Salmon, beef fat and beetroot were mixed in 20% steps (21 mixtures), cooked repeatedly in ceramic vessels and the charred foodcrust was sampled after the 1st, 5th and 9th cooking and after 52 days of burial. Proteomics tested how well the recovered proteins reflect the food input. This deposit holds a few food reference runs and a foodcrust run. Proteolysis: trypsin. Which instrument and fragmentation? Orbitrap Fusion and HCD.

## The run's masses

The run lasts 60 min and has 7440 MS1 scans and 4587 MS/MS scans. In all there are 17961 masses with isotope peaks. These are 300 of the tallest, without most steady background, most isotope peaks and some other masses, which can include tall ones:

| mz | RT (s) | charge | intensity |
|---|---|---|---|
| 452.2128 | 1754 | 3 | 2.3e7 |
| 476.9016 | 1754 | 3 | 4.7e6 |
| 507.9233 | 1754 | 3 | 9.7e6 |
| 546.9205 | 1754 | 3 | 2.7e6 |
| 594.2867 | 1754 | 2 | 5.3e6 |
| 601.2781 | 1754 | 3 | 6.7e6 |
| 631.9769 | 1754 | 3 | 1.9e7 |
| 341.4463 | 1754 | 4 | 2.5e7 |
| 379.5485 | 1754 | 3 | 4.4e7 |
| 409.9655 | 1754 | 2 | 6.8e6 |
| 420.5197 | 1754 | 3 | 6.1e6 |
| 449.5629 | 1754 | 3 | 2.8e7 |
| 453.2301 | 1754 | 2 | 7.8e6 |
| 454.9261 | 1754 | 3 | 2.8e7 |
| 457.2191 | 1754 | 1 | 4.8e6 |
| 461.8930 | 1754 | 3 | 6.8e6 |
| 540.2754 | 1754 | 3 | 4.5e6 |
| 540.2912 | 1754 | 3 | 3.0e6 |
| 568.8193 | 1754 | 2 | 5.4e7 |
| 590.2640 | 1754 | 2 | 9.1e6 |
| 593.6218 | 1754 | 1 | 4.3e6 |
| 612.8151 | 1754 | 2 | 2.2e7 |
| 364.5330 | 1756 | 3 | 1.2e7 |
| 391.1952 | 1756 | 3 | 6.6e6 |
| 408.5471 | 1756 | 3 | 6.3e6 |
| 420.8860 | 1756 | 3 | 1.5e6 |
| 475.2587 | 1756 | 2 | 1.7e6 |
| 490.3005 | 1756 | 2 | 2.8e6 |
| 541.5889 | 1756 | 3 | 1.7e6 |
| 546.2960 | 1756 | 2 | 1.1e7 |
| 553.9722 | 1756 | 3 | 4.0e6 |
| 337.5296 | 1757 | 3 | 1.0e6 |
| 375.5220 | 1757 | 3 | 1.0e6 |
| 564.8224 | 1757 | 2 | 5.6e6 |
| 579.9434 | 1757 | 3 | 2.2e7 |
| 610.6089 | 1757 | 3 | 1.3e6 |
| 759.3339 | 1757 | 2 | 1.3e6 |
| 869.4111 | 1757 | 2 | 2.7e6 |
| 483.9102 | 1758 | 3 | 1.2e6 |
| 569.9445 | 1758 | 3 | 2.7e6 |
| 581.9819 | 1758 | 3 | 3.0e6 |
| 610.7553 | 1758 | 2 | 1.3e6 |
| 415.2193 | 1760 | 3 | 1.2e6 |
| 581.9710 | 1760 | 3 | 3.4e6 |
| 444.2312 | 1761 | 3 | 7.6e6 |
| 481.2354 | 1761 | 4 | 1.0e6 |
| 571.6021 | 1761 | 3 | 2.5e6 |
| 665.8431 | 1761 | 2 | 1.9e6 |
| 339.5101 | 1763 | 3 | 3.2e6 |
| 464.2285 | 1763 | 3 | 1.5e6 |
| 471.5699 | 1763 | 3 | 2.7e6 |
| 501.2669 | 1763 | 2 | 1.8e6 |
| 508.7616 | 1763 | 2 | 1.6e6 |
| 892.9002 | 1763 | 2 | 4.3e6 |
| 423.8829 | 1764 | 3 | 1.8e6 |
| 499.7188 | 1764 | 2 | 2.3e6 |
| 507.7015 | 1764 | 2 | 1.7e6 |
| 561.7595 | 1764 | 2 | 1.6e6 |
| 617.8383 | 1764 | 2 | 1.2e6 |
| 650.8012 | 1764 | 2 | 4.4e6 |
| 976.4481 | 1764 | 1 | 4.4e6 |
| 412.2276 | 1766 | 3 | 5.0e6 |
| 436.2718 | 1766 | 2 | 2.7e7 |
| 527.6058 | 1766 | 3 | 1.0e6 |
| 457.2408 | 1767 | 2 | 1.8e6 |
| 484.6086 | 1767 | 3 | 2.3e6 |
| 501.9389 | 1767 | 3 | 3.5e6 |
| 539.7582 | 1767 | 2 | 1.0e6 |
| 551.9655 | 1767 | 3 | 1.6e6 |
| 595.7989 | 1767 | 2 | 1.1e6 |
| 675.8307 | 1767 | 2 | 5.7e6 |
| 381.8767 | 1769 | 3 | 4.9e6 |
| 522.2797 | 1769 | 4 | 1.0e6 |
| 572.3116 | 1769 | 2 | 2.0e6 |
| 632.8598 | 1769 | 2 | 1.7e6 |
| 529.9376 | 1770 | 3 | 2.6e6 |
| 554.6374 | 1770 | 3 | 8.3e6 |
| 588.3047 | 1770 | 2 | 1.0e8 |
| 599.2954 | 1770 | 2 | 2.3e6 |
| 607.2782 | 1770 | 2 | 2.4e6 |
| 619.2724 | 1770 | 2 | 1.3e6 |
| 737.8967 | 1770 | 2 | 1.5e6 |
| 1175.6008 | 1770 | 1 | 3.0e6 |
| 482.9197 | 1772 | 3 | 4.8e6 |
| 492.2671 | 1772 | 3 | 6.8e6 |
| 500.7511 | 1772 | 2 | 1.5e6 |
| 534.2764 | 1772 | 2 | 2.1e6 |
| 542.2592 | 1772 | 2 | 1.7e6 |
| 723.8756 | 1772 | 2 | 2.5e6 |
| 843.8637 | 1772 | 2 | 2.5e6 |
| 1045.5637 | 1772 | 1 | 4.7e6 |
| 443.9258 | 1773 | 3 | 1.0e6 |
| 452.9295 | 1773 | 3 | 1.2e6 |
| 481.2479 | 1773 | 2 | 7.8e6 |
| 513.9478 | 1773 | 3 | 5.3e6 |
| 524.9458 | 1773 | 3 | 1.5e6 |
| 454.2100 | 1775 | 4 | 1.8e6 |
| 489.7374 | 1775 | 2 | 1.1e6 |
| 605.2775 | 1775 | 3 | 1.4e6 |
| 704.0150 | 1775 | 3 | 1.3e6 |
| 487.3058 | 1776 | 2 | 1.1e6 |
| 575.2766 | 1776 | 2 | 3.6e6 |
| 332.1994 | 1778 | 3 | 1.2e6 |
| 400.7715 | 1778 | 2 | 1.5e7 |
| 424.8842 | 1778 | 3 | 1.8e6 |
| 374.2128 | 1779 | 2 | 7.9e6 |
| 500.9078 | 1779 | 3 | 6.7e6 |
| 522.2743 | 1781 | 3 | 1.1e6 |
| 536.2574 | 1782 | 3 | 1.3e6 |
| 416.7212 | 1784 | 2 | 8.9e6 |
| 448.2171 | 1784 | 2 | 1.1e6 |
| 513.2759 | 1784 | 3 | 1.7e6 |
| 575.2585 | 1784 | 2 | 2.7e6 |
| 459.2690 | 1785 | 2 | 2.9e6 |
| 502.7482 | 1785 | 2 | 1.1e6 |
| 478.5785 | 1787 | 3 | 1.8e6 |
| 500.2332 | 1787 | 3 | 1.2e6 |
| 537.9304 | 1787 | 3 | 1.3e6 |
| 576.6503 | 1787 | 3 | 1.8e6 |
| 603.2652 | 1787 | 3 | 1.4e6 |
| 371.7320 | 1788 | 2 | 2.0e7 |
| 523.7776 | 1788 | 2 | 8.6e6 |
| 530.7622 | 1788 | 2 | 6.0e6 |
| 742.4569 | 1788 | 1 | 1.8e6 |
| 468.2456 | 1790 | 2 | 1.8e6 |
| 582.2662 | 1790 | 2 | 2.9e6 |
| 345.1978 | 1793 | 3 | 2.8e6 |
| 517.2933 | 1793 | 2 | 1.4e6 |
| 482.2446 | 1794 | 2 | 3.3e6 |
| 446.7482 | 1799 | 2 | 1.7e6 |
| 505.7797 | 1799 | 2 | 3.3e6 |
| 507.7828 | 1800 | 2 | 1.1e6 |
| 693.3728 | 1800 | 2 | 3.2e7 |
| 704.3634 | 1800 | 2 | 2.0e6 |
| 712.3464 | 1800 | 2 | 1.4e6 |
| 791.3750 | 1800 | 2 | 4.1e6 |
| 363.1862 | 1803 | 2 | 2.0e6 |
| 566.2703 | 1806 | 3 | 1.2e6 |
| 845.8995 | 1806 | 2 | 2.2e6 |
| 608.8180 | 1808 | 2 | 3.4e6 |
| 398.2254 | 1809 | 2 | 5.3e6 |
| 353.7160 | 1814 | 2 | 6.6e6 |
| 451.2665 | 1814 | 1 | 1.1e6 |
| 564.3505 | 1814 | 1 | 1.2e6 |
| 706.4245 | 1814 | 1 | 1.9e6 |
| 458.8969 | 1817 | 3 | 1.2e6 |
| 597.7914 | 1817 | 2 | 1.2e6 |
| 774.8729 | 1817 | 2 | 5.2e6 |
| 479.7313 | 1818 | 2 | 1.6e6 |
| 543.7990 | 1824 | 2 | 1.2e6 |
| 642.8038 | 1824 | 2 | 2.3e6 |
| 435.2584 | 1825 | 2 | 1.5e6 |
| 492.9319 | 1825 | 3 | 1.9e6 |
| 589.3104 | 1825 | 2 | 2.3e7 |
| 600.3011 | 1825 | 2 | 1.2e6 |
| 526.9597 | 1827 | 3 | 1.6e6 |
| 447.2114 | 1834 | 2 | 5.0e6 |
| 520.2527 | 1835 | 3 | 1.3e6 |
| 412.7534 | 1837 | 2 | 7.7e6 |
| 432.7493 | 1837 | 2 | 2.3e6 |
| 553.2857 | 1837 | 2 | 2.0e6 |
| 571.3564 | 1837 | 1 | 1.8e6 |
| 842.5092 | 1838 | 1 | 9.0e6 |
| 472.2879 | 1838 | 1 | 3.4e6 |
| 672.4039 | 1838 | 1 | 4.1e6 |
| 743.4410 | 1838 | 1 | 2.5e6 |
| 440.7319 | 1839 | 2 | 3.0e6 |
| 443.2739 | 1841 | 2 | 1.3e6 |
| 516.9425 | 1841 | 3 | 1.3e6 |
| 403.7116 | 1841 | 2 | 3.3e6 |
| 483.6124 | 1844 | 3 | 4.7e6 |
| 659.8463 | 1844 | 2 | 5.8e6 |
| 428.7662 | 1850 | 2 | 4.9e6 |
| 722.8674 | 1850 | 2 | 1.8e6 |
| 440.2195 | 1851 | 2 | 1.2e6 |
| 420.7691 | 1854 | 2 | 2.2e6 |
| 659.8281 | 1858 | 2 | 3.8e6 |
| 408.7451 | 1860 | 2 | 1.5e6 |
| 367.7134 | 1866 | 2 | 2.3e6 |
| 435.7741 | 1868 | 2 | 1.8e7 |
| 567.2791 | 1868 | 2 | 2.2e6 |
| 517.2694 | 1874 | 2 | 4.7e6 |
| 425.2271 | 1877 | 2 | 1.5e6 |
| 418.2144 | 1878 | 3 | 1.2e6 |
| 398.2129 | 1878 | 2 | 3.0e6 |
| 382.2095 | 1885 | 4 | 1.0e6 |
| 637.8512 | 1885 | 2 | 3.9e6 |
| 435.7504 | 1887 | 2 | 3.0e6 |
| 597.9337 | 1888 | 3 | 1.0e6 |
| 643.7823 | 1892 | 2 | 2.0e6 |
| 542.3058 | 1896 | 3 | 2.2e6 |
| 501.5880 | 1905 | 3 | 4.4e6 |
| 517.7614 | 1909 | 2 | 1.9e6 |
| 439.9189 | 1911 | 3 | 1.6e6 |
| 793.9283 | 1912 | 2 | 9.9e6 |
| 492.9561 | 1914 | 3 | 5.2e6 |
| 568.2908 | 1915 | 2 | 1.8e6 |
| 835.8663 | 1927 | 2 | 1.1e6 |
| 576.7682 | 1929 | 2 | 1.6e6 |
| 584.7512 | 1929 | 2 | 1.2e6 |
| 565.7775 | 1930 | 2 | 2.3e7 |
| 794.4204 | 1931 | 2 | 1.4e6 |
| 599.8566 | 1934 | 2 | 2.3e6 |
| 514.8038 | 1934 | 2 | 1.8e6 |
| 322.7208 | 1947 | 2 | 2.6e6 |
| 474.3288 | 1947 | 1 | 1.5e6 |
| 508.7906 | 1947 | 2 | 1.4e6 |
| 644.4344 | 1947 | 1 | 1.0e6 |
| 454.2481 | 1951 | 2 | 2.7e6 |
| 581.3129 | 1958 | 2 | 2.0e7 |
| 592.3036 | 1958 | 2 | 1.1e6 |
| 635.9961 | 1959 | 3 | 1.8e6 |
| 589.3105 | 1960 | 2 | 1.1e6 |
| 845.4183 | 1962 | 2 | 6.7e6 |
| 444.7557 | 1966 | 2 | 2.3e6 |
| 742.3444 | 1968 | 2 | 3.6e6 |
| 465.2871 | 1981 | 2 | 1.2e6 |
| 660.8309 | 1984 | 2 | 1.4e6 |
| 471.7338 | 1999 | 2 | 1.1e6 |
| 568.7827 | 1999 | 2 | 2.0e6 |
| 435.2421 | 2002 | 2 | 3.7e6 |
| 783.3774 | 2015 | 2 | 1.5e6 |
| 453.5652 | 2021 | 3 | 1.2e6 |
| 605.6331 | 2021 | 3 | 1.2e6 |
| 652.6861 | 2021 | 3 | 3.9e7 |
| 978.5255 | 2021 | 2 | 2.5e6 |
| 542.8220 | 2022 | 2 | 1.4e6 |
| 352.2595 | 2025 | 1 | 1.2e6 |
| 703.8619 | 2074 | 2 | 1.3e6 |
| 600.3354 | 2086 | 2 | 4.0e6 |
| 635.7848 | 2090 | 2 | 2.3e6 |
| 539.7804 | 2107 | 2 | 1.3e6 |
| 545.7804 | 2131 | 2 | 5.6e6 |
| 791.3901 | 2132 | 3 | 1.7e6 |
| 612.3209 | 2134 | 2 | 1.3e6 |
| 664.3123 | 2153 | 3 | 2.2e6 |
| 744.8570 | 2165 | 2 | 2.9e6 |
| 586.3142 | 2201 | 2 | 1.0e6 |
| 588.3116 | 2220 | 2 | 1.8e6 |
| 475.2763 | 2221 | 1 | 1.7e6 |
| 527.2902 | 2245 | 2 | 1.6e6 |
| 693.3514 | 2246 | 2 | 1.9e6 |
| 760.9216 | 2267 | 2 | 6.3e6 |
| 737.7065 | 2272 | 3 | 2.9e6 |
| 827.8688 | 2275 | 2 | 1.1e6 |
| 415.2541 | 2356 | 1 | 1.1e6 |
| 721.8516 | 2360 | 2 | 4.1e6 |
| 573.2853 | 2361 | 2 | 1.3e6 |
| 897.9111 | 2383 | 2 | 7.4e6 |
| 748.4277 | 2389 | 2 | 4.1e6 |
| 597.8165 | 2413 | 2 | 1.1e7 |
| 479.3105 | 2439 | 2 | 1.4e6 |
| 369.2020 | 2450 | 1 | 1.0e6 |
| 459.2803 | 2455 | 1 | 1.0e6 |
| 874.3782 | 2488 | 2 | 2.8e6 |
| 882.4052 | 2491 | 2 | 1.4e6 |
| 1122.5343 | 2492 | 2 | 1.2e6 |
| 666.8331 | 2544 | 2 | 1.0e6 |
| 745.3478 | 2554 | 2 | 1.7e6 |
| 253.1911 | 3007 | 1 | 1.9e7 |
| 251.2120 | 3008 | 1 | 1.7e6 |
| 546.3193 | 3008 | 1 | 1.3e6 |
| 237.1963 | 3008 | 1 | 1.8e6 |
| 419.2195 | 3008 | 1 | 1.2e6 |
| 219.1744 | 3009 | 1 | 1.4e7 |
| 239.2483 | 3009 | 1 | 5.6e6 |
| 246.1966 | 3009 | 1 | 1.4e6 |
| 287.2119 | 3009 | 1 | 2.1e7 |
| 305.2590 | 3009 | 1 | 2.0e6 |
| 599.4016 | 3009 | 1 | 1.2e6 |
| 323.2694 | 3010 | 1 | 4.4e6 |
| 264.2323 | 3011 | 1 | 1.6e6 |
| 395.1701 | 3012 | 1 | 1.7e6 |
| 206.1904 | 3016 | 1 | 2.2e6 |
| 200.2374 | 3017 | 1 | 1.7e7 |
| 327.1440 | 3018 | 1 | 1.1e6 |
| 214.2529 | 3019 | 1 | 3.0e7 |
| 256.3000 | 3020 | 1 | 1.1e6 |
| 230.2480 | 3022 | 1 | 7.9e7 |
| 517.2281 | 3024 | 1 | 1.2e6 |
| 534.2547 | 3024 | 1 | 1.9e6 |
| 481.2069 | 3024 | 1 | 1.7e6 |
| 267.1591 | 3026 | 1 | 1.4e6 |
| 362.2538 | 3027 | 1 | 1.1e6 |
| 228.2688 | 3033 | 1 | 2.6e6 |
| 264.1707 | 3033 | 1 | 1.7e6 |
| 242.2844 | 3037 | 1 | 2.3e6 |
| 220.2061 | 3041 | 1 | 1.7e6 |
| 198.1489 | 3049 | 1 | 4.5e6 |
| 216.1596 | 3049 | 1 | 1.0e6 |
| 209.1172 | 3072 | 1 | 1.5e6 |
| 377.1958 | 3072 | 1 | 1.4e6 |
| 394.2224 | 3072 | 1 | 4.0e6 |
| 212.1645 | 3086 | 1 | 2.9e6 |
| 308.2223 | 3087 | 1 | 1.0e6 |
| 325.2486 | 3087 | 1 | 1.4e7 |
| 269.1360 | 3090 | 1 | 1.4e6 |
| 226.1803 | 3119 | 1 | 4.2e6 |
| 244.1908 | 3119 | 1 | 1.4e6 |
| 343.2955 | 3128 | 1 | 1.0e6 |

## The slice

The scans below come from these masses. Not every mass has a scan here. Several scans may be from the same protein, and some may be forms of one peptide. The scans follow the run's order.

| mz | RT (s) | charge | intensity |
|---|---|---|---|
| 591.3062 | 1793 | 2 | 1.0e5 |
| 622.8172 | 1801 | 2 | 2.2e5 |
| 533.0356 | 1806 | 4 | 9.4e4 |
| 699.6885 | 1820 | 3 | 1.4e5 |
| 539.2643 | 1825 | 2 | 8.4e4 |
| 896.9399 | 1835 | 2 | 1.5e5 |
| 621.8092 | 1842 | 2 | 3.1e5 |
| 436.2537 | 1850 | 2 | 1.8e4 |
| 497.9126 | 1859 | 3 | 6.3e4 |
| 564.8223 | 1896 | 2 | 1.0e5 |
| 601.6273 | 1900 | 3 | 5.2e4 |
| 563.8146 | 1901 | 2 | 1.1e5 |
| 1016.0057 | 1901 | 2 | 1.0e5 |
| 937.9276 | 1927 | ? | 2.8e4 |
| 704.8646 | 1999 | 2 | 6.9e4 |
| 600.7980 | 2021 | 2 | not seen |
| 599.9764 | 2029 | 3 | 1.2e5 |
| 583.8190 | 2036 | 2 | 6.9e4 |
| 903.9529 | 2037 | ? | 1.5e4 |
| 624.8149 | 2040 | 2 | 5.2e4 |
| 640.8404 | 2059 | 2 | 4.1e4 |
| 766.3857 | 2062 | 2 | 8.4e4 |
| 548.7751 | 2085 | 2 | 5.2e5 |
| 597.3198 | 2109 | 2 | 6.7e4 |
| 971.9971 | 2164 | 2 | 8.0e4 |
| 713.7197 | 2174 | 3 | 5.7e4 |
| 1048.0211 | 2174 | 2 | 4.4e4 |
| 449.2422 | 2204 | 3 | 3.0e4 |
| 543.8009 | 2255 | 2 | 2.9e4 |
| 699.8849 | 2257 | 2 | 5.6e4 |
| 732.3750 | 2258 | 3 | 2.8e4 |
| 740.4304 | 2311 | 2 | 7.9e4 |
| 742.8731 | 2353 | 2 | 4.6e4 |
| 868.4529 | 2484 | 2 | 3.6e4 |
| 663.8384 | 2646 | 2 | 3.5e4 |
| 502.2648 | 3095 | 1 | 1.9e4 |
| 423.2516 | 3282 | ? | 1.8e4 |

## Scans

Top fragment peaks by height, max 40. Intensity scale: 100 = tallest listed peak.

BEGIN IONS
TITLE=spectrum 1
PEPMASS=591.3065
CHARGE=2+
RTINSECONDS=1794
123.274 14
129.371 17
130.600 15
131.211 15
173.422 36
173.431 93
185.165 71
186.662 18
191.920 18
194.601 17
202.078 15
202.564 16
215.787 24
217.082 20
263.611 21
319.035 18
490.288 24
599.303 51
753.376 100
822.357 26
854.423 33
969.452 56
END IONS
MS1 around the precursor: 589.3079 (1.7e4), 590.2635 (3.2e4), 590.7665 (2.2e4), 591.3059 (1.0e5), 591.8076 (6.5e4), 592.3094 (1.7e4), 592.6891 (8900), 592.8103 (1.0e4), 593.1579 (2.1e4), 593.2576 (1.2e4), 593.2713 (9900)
Assigned peaks: a2+ 185.165, int. DT 217.082, y5+ 599.303, y7+ 753.376, y8+ 854.423, y9+ 969.452
Match: VLDTPGPPEEK
Match confidence: probable
Source protein: Titin isoform X1 (ttn.2, A0A1S3PNJ9, Salmo salar)

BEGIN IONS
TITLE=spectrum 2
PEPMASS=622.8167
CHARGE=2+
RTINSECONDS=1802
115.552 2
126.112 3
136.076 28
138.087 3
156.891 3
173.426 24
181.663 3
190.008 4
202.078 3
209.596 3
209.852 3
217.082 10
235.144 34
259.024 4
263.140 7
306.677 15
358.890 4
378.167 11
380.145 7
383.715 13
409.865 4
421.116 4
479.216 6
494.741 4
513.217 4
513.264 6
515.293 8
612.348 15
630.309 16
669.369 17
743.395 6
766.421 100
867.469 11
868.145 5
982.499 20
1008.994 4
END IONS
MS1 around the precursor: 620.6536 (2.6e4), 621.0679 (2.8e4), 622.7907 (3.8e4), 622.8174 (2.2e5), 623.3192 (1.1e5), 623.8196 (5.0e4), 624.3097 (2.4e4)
Assigned peaks: imm(Y) 136.076, int. DT 217.082, a2+ 235.144, b2+ 263.140, y6++ 306.677, b3+ 378.167, int. YDT 380.145, y8++ 383.715, b4+ 479.216, y5+ 515.293, y6+ 612.348, y7+ 669.369, y8+ 766.421, y9+ 867.469, y10+ 982.499
Match: VYDTPGPPGSVR
Match confidence: confident
Source protein: Titin isoform X1 (ttn.2, A0A1S3PNJ9, Salmo salar)

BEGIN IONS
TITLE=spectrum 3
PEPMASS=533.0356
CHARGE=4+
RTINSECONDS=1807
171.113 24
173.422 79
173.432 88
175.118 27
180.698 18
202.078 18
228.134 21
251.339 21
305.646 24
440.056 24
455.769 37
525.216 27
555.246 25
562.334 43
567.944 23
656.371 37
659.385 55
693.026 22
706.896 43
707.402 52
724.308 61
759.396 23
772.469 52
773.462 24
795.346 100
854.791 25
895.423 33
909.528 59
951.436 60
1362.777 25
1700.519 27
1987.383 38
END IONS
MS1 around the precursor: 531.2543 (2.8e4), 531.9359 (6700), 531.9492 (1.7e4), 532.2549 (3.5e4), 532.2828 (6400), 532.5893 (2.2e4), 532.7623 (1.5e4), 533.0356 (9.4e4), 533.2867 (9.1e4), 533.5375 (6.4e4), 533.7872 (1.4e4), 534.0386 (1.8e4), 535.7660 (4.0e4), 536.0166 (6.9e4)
Assigned peaks: y1+ 175.118, b2+ 228.134, y9++ 562.334, y11++ 656.371, y5+ 659.385, y12++ 706.896, y12++ M+1 707.402, y6+ 772.469, y7+ 909.528
Match: INTDTTATSTTLHINEIKR
Match confidence: probable
Source protein: Titin isoform X1 (ttn.2, A0A1S3PNJ9, Salmo salar)

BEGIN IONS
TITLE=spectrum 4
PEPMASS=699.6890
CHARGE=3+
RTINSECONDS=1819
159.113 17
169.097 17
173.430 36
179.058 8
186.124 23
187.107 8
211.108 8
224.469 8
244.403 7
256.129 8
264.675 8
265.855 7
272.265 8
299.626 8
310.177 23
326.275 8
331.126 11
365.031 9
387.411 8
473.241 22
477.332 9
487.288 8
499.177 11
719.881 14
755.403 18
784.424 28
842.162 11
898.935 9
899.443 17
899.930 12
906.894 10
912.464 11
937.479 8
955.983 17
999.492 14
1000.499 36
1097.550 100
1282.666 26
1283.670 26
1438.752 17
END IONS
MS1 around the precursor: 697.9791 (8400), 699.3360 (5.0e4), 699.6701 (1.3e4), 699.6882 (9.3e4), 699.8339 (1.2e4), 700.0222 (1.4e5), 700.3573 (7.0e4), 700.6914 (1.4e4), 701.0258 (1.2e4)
Assigned peaks: a2+ 159.113, b2-H2O+ 169.097, int. GK 186.124, b2+ 187.107, b3-H2O+ 256.129, y2+ 310.177, int. SEN 331.126, y3+ 473.241, y13++ 719.881, y14++ 755.403, y6+ 784.424, y17++ 912.464, y18++ 955.983, y19++ 999.492, b11+ 1000.499, b12+ 1097.550, y11+ 1282.666, y11+ M+1 1283.670, y13+ 1438.752
Match: VSSENAAGVGKPSEPTIYYK
Match confidence: confident
Source protein: Titin isoform X1 (ttn.2, A0A1S3PNJ9, Salmo salar)

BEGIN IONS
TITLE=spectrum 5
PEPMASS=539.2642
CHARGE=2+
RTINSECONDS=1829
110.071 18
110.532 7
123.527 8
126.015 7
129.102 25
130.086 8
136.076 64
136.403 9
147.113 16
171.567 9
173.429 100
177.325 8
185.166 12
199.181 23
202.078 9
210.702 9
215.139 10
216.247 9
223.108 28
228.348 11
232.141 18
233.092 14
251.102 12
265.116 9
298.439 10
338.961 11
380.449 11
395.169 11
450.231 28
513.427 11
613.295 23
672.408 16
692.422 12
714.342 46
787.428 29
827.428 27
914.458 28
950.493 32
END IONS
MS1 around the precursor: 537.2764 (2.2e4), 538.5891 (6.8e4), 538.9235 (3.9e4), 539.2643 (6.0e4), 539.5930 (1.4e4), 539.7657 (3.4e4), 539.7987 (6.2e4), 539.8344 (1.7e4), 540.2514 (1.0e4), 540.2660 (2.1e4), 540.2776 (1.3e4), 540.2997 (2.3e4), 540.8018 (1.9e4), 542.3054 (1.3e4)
Assigned peaks: imm(Y) 136.076, a2+ 223.108, b2-H2O+ 233.092, b2+ 251.102, y4+ 450.231, y5+ 613.295, y6+ 714.342, y7+ 827.428, y8+ 914.458
Match: YSLTYTSSR
Match confidence: confident
Source protein: Titin isoform X1 (ttn.2, A0A1S3PNJ9, Salmo salar)

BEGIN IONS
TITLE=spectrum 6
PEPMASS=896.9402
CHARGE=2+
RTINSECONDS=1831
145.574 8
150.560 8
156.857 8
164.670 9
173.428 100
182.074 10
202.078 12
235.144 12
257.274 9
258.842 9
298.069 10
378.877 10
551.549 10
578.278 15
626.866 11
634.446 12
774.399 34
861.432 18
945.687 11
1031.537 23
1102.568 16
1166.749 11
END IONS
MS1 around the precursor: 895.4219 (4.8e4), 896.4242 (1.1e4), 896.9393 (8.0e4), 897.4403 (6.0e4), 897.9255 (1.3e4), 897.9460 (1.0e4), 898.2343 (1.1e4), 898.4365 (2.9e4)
Assigned peaks: a2+ 235.144, y5+ 578.278, y7+ 774.399, y8+ 861.432, y10+ 1031.537, y11+ 1102.568
Match: VYAENNAGLSPVSEQSK
Match confidence: probable
Source protein: Titin isoform X1 (ttn.2, A0A1S3PNJ9, Salmo salar)

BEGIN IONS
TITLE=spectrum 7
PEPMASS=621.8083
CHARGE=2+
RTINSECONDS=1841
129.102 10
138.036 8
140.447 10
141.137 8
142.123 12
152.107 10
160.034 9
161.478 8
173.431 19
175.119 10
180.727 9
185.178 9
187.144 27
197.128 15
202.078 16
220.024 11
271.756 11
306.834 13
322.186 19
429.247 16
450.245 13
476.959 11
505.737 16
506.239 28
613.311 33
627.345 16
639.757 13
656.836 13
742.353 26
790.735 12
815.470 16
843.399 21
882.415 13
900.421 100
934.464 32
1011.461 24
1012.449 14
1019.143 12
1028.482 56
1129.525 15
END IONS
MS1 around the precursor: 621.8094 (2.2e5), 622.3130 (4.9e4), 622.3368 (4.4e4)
Assigned peaks: y1+ 175.119, a2+ 187.144, b2-H2O+ 197.128, y2+ 322.186, y3+ 450.245, y8-H2O++ 505.737, y4+ 613.311, y5+ 742.353, y6+ 843.399, y7-H2O+ 882.415, y7+ 900.421, y8-NH3+ 1011.461, y8+ 1028.482, y9+ 1129.525
Match: LTQGTEYQFR
Match confidence: confident
Source protein: Titin isoform X1 (ttn.2, A0A1S3PNJ9, Salmo salar)

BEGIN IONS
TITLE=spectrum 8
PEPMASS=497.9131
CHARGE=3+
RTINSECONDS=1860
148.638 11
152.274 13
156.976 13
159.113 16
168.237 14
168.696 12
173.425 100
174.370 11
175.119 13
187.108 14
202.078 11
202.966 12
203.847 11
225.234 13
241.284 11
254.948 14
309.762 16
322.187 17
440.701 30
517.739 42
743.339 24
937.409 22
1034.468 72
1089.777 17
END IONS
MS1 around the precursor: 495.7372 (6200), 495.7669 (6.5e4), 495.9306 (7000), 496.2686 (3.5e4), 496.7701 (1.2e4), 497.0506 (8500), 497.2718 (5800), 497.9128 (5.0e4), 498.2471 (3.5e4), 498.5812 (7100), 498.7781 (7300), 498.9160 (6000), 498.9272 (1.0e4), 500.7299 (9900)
Assigned peaks: a2+ 159.113, y1+ 175.119, b2+ 187.108, y2+ 322.187, y6++ 440.701, y8++ 517.739, y5+ 743.339, y7+ 937.409, y8+ 1034.468
Match: VSGLTPGHEYEFR
Match confidence: confident
Source protein: Titin isoform X1 (ttn.2, A0A1S3PNJ9, Salmo salar)

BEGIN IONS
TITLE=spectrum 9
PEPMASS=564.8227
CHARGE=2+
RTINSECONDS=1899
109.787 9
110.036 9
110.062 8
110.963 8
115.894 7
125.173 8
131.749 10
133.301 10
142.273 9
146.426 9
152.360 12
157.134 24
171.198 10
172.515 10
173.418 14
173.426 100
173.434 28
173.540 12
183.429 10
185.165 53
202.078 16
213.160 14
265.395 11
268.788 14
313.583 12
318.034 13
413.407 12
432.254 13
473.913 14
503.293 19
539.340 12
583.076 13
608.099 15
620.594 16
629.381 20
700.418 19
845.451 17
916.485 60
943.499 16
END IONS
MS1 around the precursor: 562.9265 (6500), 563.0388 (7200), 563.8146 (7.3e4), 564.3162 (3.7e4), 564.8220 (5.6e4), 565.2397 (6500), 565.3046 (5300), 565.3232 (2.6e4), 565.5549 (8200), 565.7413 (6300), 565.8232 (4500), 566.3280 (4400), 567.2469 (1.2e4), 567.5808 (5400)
Assigned peaks: a2+ 185.165, b2+ 213.160, y4+ 432.254, y5+ 503.293, y8+ 845.451, y9+ 916.485
Match: VIAENVAGLSR
Match confidence: probable
Source protein: Titin isoform X1 (ttn.2, A0A1S3PNJ9, Salmo salar)

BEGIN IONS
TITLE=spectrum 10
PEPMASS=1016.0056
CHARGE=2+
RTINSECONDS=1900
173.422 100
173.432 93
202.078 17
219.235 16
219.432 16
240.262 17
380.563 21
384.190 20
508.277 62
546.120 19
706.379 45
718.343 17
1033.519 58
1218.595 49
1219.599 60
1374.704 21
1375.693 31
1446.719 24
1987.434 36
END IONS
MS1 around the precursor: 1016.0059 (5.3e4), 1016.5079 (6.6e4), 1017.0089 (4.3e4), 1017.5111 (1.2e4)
Assigned peaks: int. GQPT 384.190, y4+ 508.277, y6+ 706.379, y9+ 1033.519, y11+ 1218.595, y11+ M+1 1219.599, y13+ 1374.704
Match: LSAENAAGVGQPTEPTPYTK
Match confidence: probable
Source protein: Titin isoform X1 (ttn.2, A0A1S3PNJ9, Salmo salar)

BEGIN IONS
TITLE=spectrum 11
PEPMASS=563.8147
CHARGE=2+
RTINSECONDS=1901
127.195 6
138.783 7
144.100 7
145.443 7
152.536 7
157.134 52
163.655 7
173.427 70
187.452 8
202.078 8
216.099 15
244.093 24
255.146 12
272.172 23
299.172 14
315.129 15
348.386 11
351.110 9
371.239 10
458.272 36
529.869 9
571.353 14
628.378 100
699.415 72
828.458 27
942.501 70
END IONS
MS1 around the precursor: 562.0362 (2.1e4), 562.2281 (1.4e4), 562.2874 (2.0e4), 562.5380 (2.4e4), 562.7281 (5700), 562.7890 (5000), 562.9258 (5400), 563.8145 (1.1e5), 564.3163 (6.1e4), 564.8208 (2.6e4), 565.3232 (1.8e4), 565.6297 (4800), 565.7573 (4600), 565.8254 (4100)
Assigned peaks: a2+ 157.134, int. NE-CO 216.099, int. NE 244.093, y2-NH3+ 255.146, y2+ 272.172, b3+ 299.172, int. NEA 315.129, y3+ 371.239, y4+ 458.272, y5+ 571.353, y6+ 628.378, y7+ 699.415, y8+ 828.458, y9+ 942.501
Match: AINEAGISVPR
Match confidence: confident
Source protein: Titin isoform X1 (ttn.2, A0A1S3PNJ9, Salmo salar)

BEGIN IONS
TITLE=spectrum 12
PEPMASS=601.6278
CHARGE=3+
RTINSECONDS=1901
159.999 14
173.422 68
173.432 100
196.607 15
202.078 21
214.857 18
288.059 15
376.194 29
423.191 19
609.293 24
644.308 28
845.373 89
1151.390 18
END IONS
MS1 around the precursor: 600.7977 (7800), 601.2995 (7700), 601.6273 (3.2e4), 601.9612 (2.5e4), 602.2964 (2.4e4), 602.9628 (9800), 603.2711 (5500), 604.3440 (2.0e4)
Assigned peaks: y4+ 376.194, y8++ 423.191, y12++ 644.308, y8+ 845.373
Match: ESVSLAWGKPEQDGGSR
Match confidence: possible
Source protein: Titin isoform X1 (ttn.2, A0A1S3PNJ9, Salmo salar), if the peptide is right

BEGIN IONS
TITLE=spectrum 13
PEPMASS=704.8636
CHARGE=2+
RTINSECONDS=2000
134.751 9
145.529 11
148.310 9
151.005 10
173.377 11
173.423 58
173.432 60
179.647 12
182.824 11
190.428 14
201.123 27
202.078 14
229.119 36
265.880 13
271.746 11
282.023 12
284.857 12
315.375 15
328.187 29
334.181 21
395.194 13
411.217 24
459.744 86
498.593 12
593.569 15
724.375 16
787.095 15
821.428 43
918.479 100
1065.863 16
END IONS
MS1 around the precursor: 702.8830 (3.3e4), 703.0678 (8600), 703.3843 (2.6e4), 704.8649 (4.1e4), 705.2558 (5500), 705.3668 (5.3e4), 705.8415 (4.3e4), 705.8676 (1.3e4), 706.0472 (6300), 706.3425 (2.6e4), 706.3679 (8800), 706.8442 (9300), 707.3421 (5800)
Assigned peaks: a2+ 201.123, b2+ 229.119, b3+ 328.187, y6++ 334.181, y8++ 411.217, y9++ 459.744, y7+ 724.375, y8+ 821.428, y9+ 918.479
Match: DIVYPPGPPSNPR
Match confidence: confident
Source protein: Titin isoform X1 (ttn.2, A0A1S3PNJ9, Salmo salar)

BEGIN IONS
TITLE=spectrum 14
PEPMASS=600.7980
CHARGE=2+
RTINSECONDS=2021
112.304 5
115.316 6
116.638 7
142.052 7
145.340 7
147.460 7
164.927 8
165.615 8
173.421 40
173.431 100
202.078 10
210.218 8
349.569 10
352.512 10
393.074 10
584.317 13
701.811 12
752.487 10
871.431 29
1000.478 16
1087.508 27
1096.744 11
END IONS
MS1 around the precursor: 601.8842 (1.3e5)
Assigned peaks: y4+ 584.317, y7+ 871.431, y8+ 1000.478, y9+ 1087.508
Match: LSEGTEYVFR
Match confidence: probable
Source protein: Titin isoform X1 (ttn.2, A0A1S3PNJ9, Salmo salar)

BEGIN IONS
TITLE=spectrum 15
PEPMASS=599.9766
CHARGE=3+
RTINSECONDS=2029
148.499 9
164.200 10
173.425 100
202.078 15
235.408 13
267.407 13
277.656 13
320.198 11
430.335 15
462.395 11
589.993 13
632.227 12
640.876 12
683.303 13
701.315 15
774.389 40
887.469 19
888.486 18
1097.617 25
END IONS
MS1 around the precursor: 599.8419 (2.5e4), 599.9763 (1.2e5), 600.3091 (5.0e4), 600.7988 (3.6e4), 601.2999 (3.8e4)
Assigned peaks: y4++ 277.656, b8-H2O+ 683.303, b8+ 701.315, y6+ 774.389, y7+ 887.469, y9+ 1097.617
Match: VPTSDGGSPILGYHLER
Match confidence: probable
Source protein: Titin isoform X1 (ttn.2, A0A1S3PNJ9, Salmo salar)

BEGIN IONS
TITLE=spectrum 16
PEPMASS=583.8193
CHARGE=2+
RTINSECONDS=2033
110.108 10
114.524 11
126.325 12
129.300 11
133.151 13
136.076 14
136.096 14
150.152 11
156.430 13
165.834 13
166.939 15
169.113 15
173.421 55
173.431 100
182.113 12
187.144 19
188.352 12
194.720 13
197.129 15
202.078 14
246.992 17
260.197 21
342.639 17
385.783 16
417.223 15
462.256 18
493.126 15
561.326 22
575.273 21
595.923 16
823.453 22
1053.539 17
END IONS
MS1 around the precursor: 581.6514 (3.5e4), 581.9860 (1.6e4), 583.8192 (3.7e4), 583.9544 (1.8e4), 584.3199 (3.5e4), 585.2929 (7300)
Assigned peaks: imm(Y) 136.076, a2+ 187.144, b2-H2O+ 197.129, y2+ 260.197, y4+ 462.256, y5+ 561.326, y7+ 823.453, y9+ 1053.539
Match: ITEYVVSDLK
Match confidence: confident
Source protein: Titin isoform X1 (ttn.2, A0A1S3PNJ9, Salmo salar)

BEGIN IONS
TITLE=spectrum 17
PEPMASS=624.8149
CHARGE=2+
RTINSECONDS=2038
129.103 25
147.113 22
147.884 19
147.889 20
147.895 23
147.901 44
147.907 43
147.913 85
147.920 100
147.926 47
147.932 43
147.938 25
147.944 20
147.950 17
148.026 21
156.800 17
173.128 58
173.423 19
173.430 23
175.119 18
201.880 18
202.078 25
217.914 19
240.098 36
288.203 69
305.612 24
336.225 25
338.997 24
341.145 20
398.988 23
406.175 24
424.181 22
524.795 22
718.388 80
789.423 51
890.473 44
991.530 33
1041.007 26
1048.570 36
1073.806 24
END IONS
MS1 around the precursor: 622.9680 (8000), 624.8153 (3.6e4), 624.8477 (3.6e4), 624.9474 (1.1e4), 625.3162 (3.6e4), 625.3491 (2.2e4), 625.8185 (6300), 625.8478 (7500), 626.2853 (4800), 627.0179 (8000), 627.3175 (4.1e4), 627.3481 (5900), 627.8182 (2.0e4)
Assigned peaks: y1+ 175.119, b2-H2O+ 240.098, y2+ 288.203, b3-H2O+ 341.145, y6+ 718.388, y7+ 789.423, y8+ 890.473
Match: EQTTAPAFDLR
Match confidence: confident
Source protein: Titin isoform X1 (ttn.2, A0A1S3PNJ9, Salmo salar)

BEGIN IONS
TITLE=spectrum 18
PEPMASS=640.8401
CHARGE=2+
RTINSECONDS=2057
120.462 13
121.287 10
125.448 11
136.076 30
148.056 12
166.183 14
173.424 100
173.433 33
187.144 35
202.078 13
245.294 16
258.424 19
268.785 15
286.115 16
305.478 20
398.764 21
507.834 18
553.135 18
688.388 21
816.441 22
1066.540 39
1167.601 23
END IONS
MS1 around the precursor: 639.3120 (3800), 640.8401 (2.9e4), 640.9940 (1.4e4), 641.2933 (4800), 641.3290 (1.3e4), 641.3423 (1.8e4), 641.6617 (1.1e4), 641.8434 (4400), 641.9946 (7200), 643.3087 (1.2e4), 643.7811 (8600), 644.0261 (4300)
Assigned peaks: imm(Y) 136.076, a2+ 187.144, y6+ 688.388, y7+ 816.441, y9+ 1066.540, y10+ 1167.601
Match: ITSYQIDALEK
Match confidence: probable
Source protein: Titin isoform X1 (ttn.2, A0A1S3PNJ9, Salmo salar)

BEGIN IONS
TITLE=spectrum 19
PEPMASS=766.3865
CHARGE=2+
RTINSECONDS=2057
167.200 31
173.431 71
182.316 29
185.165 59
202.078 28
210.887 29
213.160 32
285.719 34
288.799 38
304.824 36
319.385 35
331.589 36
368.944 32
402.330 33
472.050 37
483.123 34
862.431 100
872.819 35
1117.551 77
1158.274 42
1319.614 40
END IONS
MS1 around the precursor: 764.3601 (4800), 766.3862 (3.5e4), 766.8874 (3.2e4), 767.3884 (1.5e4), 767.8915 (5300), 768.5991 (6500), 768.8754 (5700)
Assigned peaks: a2+ 185.165, b2+ 213.160, y7+ 862.431, y10+ 1117.551, y12+ 1319.614
Match: VLDSPSAPENFEVK
Match confidence: possible
Source protein: Titin isoform X1 (ttn.2, A0A1S3PNJ9, Salmo salar), if the peptide is right

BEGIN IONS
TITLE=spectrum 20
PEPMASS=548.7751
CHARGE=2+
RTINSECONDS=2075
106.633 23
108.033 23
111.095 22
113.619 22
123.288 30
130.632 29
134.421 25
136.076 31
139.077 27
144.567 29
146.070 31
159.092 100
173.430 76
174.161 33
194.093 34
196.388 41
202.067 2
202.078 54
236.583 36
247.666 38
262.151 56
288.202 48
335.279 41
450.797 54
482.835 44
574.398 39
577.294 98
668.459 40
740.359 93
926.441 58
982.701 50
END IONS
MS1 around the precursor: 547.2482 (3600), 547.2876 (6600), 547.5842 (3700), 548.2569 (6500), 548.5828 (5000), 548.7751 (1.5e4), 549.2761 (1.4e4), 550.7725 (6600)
Assigned peaks: imm(Y) 136.076, imm(W) 159.092, y2+ 262.151, y5+ 577.294, y6+ 740.359, y7+ 926.441
Match: VAWYTVDSR
Match confidence: confident
Source protein: Titin isoform X1 (ttn.2, A0A1S3PNJ9, Salmo salar)

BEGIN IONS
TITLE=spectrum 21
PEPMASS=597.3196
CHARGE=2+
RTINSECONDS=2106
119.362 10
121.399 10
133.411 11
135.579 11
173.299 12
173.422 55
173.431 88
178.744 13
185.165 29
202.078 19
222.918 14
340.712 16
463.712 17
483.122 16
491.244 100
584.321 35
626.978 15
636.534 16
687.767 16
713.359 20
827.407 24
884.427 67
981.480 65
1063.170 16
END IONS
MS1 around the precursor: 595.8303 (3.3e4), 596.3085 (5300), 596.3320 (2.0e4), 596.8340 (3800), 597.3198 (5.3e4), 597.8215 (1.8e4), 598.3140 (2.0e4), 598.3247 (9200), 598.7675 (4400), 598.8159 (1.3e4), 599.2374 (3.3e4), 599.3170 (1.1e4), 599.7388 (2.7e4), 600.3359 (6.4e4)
Assigned peaks: a2+ 185.165, y8++ 491.244, y4+ 584.321, y5+ 713.359, y6+ 827.407, y7+ 884.427, y8+ 981.480
Match: LVPGNEYVFR
Match confidence: confident
Source protein: Titin isoform X1 (ttn.2, A0A1S3PNJ9, Salmo salar)

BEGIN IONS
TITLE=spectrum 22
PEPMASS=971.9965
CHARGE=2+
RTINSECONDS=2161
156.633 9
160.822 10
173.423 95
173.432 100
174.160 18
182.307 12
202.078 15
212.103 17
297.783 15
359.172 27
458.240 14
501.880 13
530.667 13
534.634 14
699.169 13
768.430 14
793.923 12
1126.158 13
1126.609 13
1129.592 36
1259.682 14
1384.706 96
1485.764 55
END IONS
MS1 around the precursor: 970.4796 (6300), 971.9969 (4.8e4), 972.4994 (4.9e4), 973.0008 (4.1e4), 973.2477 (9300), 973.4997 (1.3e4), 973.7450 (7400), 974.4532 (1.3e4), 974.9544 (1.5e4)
Assigned peaks: b2+ 212.103, b3+ 359.172, b4+ 458.240, y11+ 1129.592, y14+ 1384.706, y15+ 1485.764
Match: NPFVTPSAPSTPEASAITR
Match confidence: probable
Source protein: Titin isoform X1 (ttn.2, A0A1S3PNJ9, Salmo salar)

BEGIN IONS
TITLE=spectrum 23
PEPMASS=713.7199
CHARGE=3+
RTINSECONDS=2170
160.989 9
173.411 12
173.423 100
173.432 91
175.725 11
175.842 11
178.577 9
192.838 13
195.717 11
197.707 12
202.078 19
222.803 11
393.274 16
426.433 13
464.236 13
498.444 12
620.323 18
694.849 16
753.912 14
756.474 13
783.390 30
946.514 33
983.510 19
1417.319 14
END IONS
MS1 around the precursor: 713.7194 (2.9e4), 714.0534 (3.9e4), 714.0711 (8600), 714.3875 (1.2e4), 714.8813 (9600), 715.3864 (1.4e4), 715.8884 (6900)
Assigned peaks: y4+ 464.236, y6+ 620.323, y7+ 783.390, b10+ 946.514, y9+ 983.510
Match: VLDRPGPPGGPISIYGVTSEK
Match confidence: probable
Source protein: Titin isoform X1 (ttn.2, A0A1S3PNJ9, Salmo salar)

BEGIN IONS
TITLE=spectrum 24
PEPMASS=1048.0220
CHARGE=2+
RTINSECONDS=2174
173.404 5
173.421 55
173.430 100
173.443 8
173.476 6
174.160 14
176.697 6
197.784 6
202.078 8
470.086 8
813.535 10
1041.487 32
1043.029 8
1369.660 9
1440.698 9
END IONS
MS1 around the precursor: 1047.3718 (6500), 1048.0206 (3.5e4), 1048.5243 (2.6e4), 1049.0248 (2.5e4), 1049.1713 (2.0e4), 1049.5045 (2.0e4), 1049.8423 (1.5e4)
Assigned peaks: y9+ 1041.487, y13+ 1369.660, y14+ 1440.698
Match: IIAENNAGLGTPSPSSEFYK
Match confidence: possible
Source protein: Titin isoform X1 (ttn.2, A0A1S3PNJ9, Salmo salar), if the peptide is right

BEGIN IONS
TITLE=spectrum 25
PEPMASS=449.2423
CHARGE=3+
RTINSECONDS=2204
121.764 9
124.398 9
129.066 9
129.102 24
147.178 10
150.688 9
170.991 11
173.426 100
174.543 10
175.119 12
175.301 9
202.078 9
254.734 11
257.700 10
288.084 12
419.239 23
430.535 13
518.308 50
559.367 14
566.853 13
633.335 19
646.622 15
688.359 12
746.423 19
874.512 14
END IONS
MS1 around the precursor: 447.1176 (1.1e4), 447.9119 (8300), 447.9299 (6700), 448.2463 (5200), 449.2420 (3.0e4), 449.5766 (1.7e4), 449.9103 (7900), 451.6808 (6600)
Assigned peaks: b2+ 129.066, y1+ 175.119, int. GDD 288.084, y3+ 419.239, y4+ 518.308, y5+ 633.335, y6+ 746.423, y7+ 874.512
Match: AGDDLKIDVPFR
Match confidence: confident
Source protein: Titin isoform X1 (ttn.2, A0A1S3PNJ9, Salmo salar)

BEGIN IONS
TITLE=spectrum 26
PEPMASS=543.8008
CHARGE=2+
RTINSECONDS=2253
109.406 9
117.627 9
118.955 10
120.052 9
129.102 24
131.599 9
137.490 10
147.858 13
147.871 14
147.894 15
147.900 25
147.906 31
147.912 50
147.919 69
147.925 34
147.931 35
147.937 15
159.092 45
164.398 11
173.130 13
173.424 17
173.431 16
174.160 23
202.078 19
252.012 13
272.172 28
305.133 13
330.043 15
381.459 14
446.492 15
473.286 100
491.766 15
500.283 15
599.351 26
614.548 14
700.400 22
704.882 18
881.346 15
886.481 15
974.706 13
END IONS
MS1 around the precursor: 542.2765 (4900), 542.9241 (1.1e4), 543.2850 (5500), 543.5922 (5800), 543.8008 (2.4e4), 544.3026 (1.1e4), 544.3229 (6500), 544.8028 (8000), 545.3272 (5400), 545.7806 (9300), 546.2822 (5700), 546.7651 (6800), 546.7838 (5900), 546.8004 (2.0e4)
Assigned peaks: imm(W) 159.092, a2+ 173.130, y2+ 272.172, y4+ 500.283, y5+ 599.351, y6+ 700.400, y7+ 886.481
Match: LSWTVVEPR
Match confidence: confident
Source protein: Titin isoform X1 (ttn.2, A0A1S3PNJ9, Salmo salar)

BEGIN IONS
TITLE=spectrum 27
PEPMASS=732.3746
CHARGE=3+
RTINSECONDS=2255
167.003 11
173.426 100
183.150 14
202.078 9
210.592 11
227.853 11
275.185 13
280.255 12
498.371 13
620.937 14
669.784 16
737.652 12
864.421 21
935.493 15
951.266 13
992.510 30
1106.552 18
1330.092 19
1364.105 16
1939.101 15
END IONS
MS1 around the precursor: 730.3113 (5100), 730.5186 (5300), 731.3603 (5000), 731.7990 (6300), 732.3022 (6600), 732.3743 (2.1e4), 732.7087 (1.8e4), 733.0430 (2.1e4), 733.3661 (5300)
Assigned peaks: y7+ 864.421, b9+ 935.493, b10+ 992.510, y9+ 1106.552
Match: VIGRPDAPEGPLEFDDIQAR
Match confidence: possible
Source protein: Titin isoform X1 (ttn.2, A0A1S3PNJ9, Salmo salar), if the peptide is right

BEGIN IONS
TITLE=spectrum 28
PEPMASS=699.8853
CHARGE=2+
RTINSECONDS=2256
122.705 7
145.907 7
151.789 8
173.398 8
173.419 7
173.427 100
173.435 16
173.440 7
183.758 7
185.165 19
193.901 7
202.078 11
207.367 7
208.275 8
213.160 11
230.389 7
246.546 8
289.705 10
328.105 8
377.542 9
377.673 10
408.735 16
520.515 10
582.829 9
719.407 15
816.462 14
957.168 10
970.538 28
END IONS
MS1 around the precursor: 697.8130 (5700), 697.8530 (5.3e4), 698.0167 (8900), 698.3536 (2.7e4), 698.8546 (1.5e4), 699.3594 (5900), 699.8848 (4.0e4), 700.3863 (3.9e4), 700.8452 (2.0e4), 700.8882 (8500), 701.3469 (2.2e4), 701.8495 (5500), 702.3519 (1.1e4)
Assigned peaks: a2+ 185.165, b2+ 213.160, y8++ 408.735, y7+ 719.407, y8+ 816.462, y10+ 970.538
Match: VLDTPGPPGAISFK
Match confidence: probable
Source protein: Titin isoform X1 (ttn.2, A0A1S3PNJ9, Salmo salar)

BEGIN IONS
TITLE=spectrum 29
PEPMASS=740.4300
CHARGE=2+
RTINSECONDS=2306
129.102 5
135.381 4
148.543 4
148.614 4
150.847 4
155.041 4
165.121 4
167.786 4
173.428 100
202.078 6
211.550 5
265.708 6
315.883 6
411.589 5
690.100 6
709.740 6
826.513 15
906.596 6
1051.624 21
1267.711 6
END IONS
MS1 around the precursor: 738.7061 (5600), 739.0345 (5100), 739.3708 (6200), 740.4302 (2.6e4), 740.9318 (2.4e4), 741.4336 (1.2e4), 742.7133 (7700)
Assigned peaks: y7+ 826.513, y10+ 1051.624, y12+ 1267.711
Match: VLDTPGAPQSLIIR
Match confidence: possible
Source protein: Titin isoform X1 (ttn.2, A0A1S3PNJ9, Salmo salar), if the peptide is right

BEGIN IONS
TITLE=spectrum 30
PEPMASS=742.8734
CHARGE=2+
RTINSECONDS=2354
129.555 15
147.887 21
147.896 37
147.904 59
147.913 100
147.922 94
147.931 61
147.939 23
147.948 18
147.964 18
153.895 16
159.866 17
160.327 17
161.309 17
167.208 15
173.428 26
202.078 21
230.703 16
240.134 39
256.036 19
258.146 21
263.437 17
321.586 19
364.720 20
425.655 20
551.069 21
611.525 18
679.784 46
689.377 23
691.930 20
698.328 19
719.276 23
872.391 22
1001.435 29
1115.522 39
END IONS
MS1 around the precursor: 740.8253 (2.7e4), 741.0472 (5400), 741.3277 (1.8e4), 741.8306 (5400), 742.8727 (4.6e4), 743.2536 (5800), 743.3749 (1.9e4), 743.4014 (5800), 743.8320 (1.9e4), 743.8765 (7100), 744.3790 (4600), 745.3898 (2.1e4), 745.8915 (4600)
Assigned peaks: b3-H2O+ 240.134, b3+ 258.146, y7+ 872.391, y8+ 1001.435
Match: ISGLLEGSDYQFR
Match confidence: probable
Source protein: Titin isoform X1 (ttn.2, A0A1S3PNJ9, Salmo salar)

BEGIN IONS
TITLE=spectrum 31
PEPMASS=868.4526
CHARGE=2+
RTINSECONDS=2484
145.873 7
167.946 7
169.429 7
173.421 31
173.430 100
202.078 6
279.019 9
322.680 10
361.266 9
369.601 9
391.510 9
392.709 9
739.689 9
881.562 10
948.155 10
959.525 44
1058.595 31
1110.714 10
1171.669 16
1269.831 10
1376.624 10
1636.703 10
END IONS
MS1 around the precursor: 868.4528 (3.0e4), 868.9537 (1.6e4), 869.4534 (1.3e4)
Assigned peaks: y9+ 959.525, y10+ 1058.595, y11+ 1171.669
Match: DTGQYIVTLQNVAGTR
Match confidence: possible
Source protein: Titin isoform X1 (ttn.2, A0A1S3PNJ9, Salmo salar), if the peptide is right

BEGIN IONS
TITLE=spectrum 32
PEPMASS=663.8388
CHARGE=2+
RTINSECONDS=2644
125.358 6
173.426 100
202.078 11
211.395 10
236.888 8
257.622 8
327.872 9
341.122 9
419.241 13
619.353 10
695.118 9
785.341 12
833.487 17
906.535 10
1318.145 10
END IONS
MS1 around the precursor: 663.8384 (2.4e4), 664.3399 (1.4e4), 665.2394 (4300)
Assigned peaks: y3+ 419.241, y5+ 619.353, y7+ 833.487
Match: DGSSFTLTVPFR
Match confidence: probable
Source protein: Titin isoform X1 (ttn.2, A0A1S3PNJ9, Salmo salar)

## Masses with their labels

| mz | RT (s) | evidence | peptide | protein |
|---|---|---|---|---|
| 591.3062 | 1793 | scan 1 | VLDTPGPPEEK | ttn.2 |
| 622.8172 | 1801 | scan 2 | VYDTPGPPGSVR | ttn.2 |
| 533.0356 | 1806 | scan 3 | INTDTTATSTTLHINEIKR | ttn.2 |
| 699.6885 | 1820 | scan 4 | VSSENAAGVGKPSEPTIYYK | ttn.2 |
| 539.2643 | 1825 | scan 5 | YSLTYTSSR | ttn.2 |
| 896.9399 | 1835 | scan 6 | VYAENNAGLSPVSEQSK | ttn.2 |
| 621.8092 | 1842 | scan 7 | LTQGTEYQFR | ttn.2 |
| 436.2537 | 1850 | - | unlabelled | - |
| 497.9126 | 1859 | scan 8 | VSGLTPGHEYEFR | ttn.2 |
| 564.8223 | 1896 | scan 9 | VIAENVAGLSR | ttn.2 |
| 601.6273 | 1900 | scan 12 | ESVSLAWGKPEQDGGSR (uncertain) | ttn.2, if the peptide is right |
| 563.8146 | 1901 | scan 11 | AINEAGISVPR | ttn.2 |
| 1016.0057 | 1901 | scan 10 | LSAENAAGVGQPTEPTPYTK | ttn.2 |
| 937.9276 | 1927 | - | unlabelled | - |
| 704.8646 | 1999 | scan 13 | DIVYPPGPPSNPR | ttn.2 |
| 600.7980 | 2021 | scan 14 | LSEGTEYVFR | ttn.2 |
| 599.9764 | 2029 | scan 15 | VPTSDGGSPILGYHLER | ttn.2 |
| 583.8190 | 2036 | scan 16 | ITEYVVSDLK | ttn.2 |
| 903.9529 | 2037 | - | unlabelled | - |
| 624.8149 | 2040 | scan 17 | EQTTAPAFDLR | ttn.2 |
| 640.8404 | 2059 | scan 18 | ITSYQIDALEK | ttn.2 |
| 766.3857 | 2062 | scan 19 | VLDSPSAPENFEVK (uncertain) | ttn.2, if the peptide is right |
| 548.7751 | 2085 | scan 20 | VAWYTVDSR | ttn.2 |
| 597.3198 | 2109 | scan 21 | LVPGNEYVFR | ttn.2 |
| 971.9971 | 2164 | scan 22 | NPFVTPSAPSTPEASAITR | ttn.2 |
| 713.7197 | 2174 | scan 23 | VLDRPGPPGGPISIYGVTSEK | ttn.2 |
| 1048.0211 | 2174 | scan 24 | IIAENNAGLGTPSPSSEFYK (uncertain) | ttn.2, if the peptide is right |
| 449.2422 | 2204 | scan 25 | AGDDLKIDVPFR | ttn.2 |
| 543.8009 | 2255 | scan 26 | LSWTVVEPR | ttn.2 |
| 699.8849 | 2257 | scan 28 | VLDTPGPPGAISFK | ttn.2 |
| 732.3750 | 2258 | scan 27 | VIGRPDAPEGPLEFDDIQAR (uncertain) | ttn.2, if the peptide is right |
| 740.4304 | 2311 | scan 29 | VLDTPGAPQSLIIR (uncertain) | ttn.2, if the peptide is right |
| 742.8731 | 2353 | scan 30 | ISGLLEGSDYQFR | ttn.2 |
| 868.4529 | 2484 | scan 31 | DTGQYIVTLQNVAGTR (uncertain) | ttn.2, if the peptide is right |
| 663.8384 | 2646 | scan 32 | DGSSFTLTVPFR | ttn.2 |
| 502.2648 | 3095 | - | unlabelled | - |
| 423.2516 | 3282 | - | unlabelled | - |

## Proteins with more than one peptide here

- Scans 1, 2, 3, 4, 5, 6, 7, 8, 9, 10, 11, 13, 14, 15, 16, 17, 18, 20, 21, 22, 23, 25, 26, 28, 30 and 32: 26 peptides of Titin isoform X1 (ttn.2, A0A1S3PNJ9, Salmo salar). These scans cover residues 19113-19125, 19173-19182, 19504-19514, 19558-19576, 19779-19789, 20162-20174, 21079-21099, 21147-21156, 21257-21276, 22338-22357, 22972-22988, 23292-23300, 23342-23360, 23853-23864, 23996-24005, 24647-24658, 24853-24863, 26280-26296, 26892-26905, 27067-27077, 27543-27551, 27586-27596, 27752-27764, 27983-27994, 28346-28355 and 28723-28731 of its 31676 residues. Scans 12, 19, 24, 27, 29 and 31 may belong here too.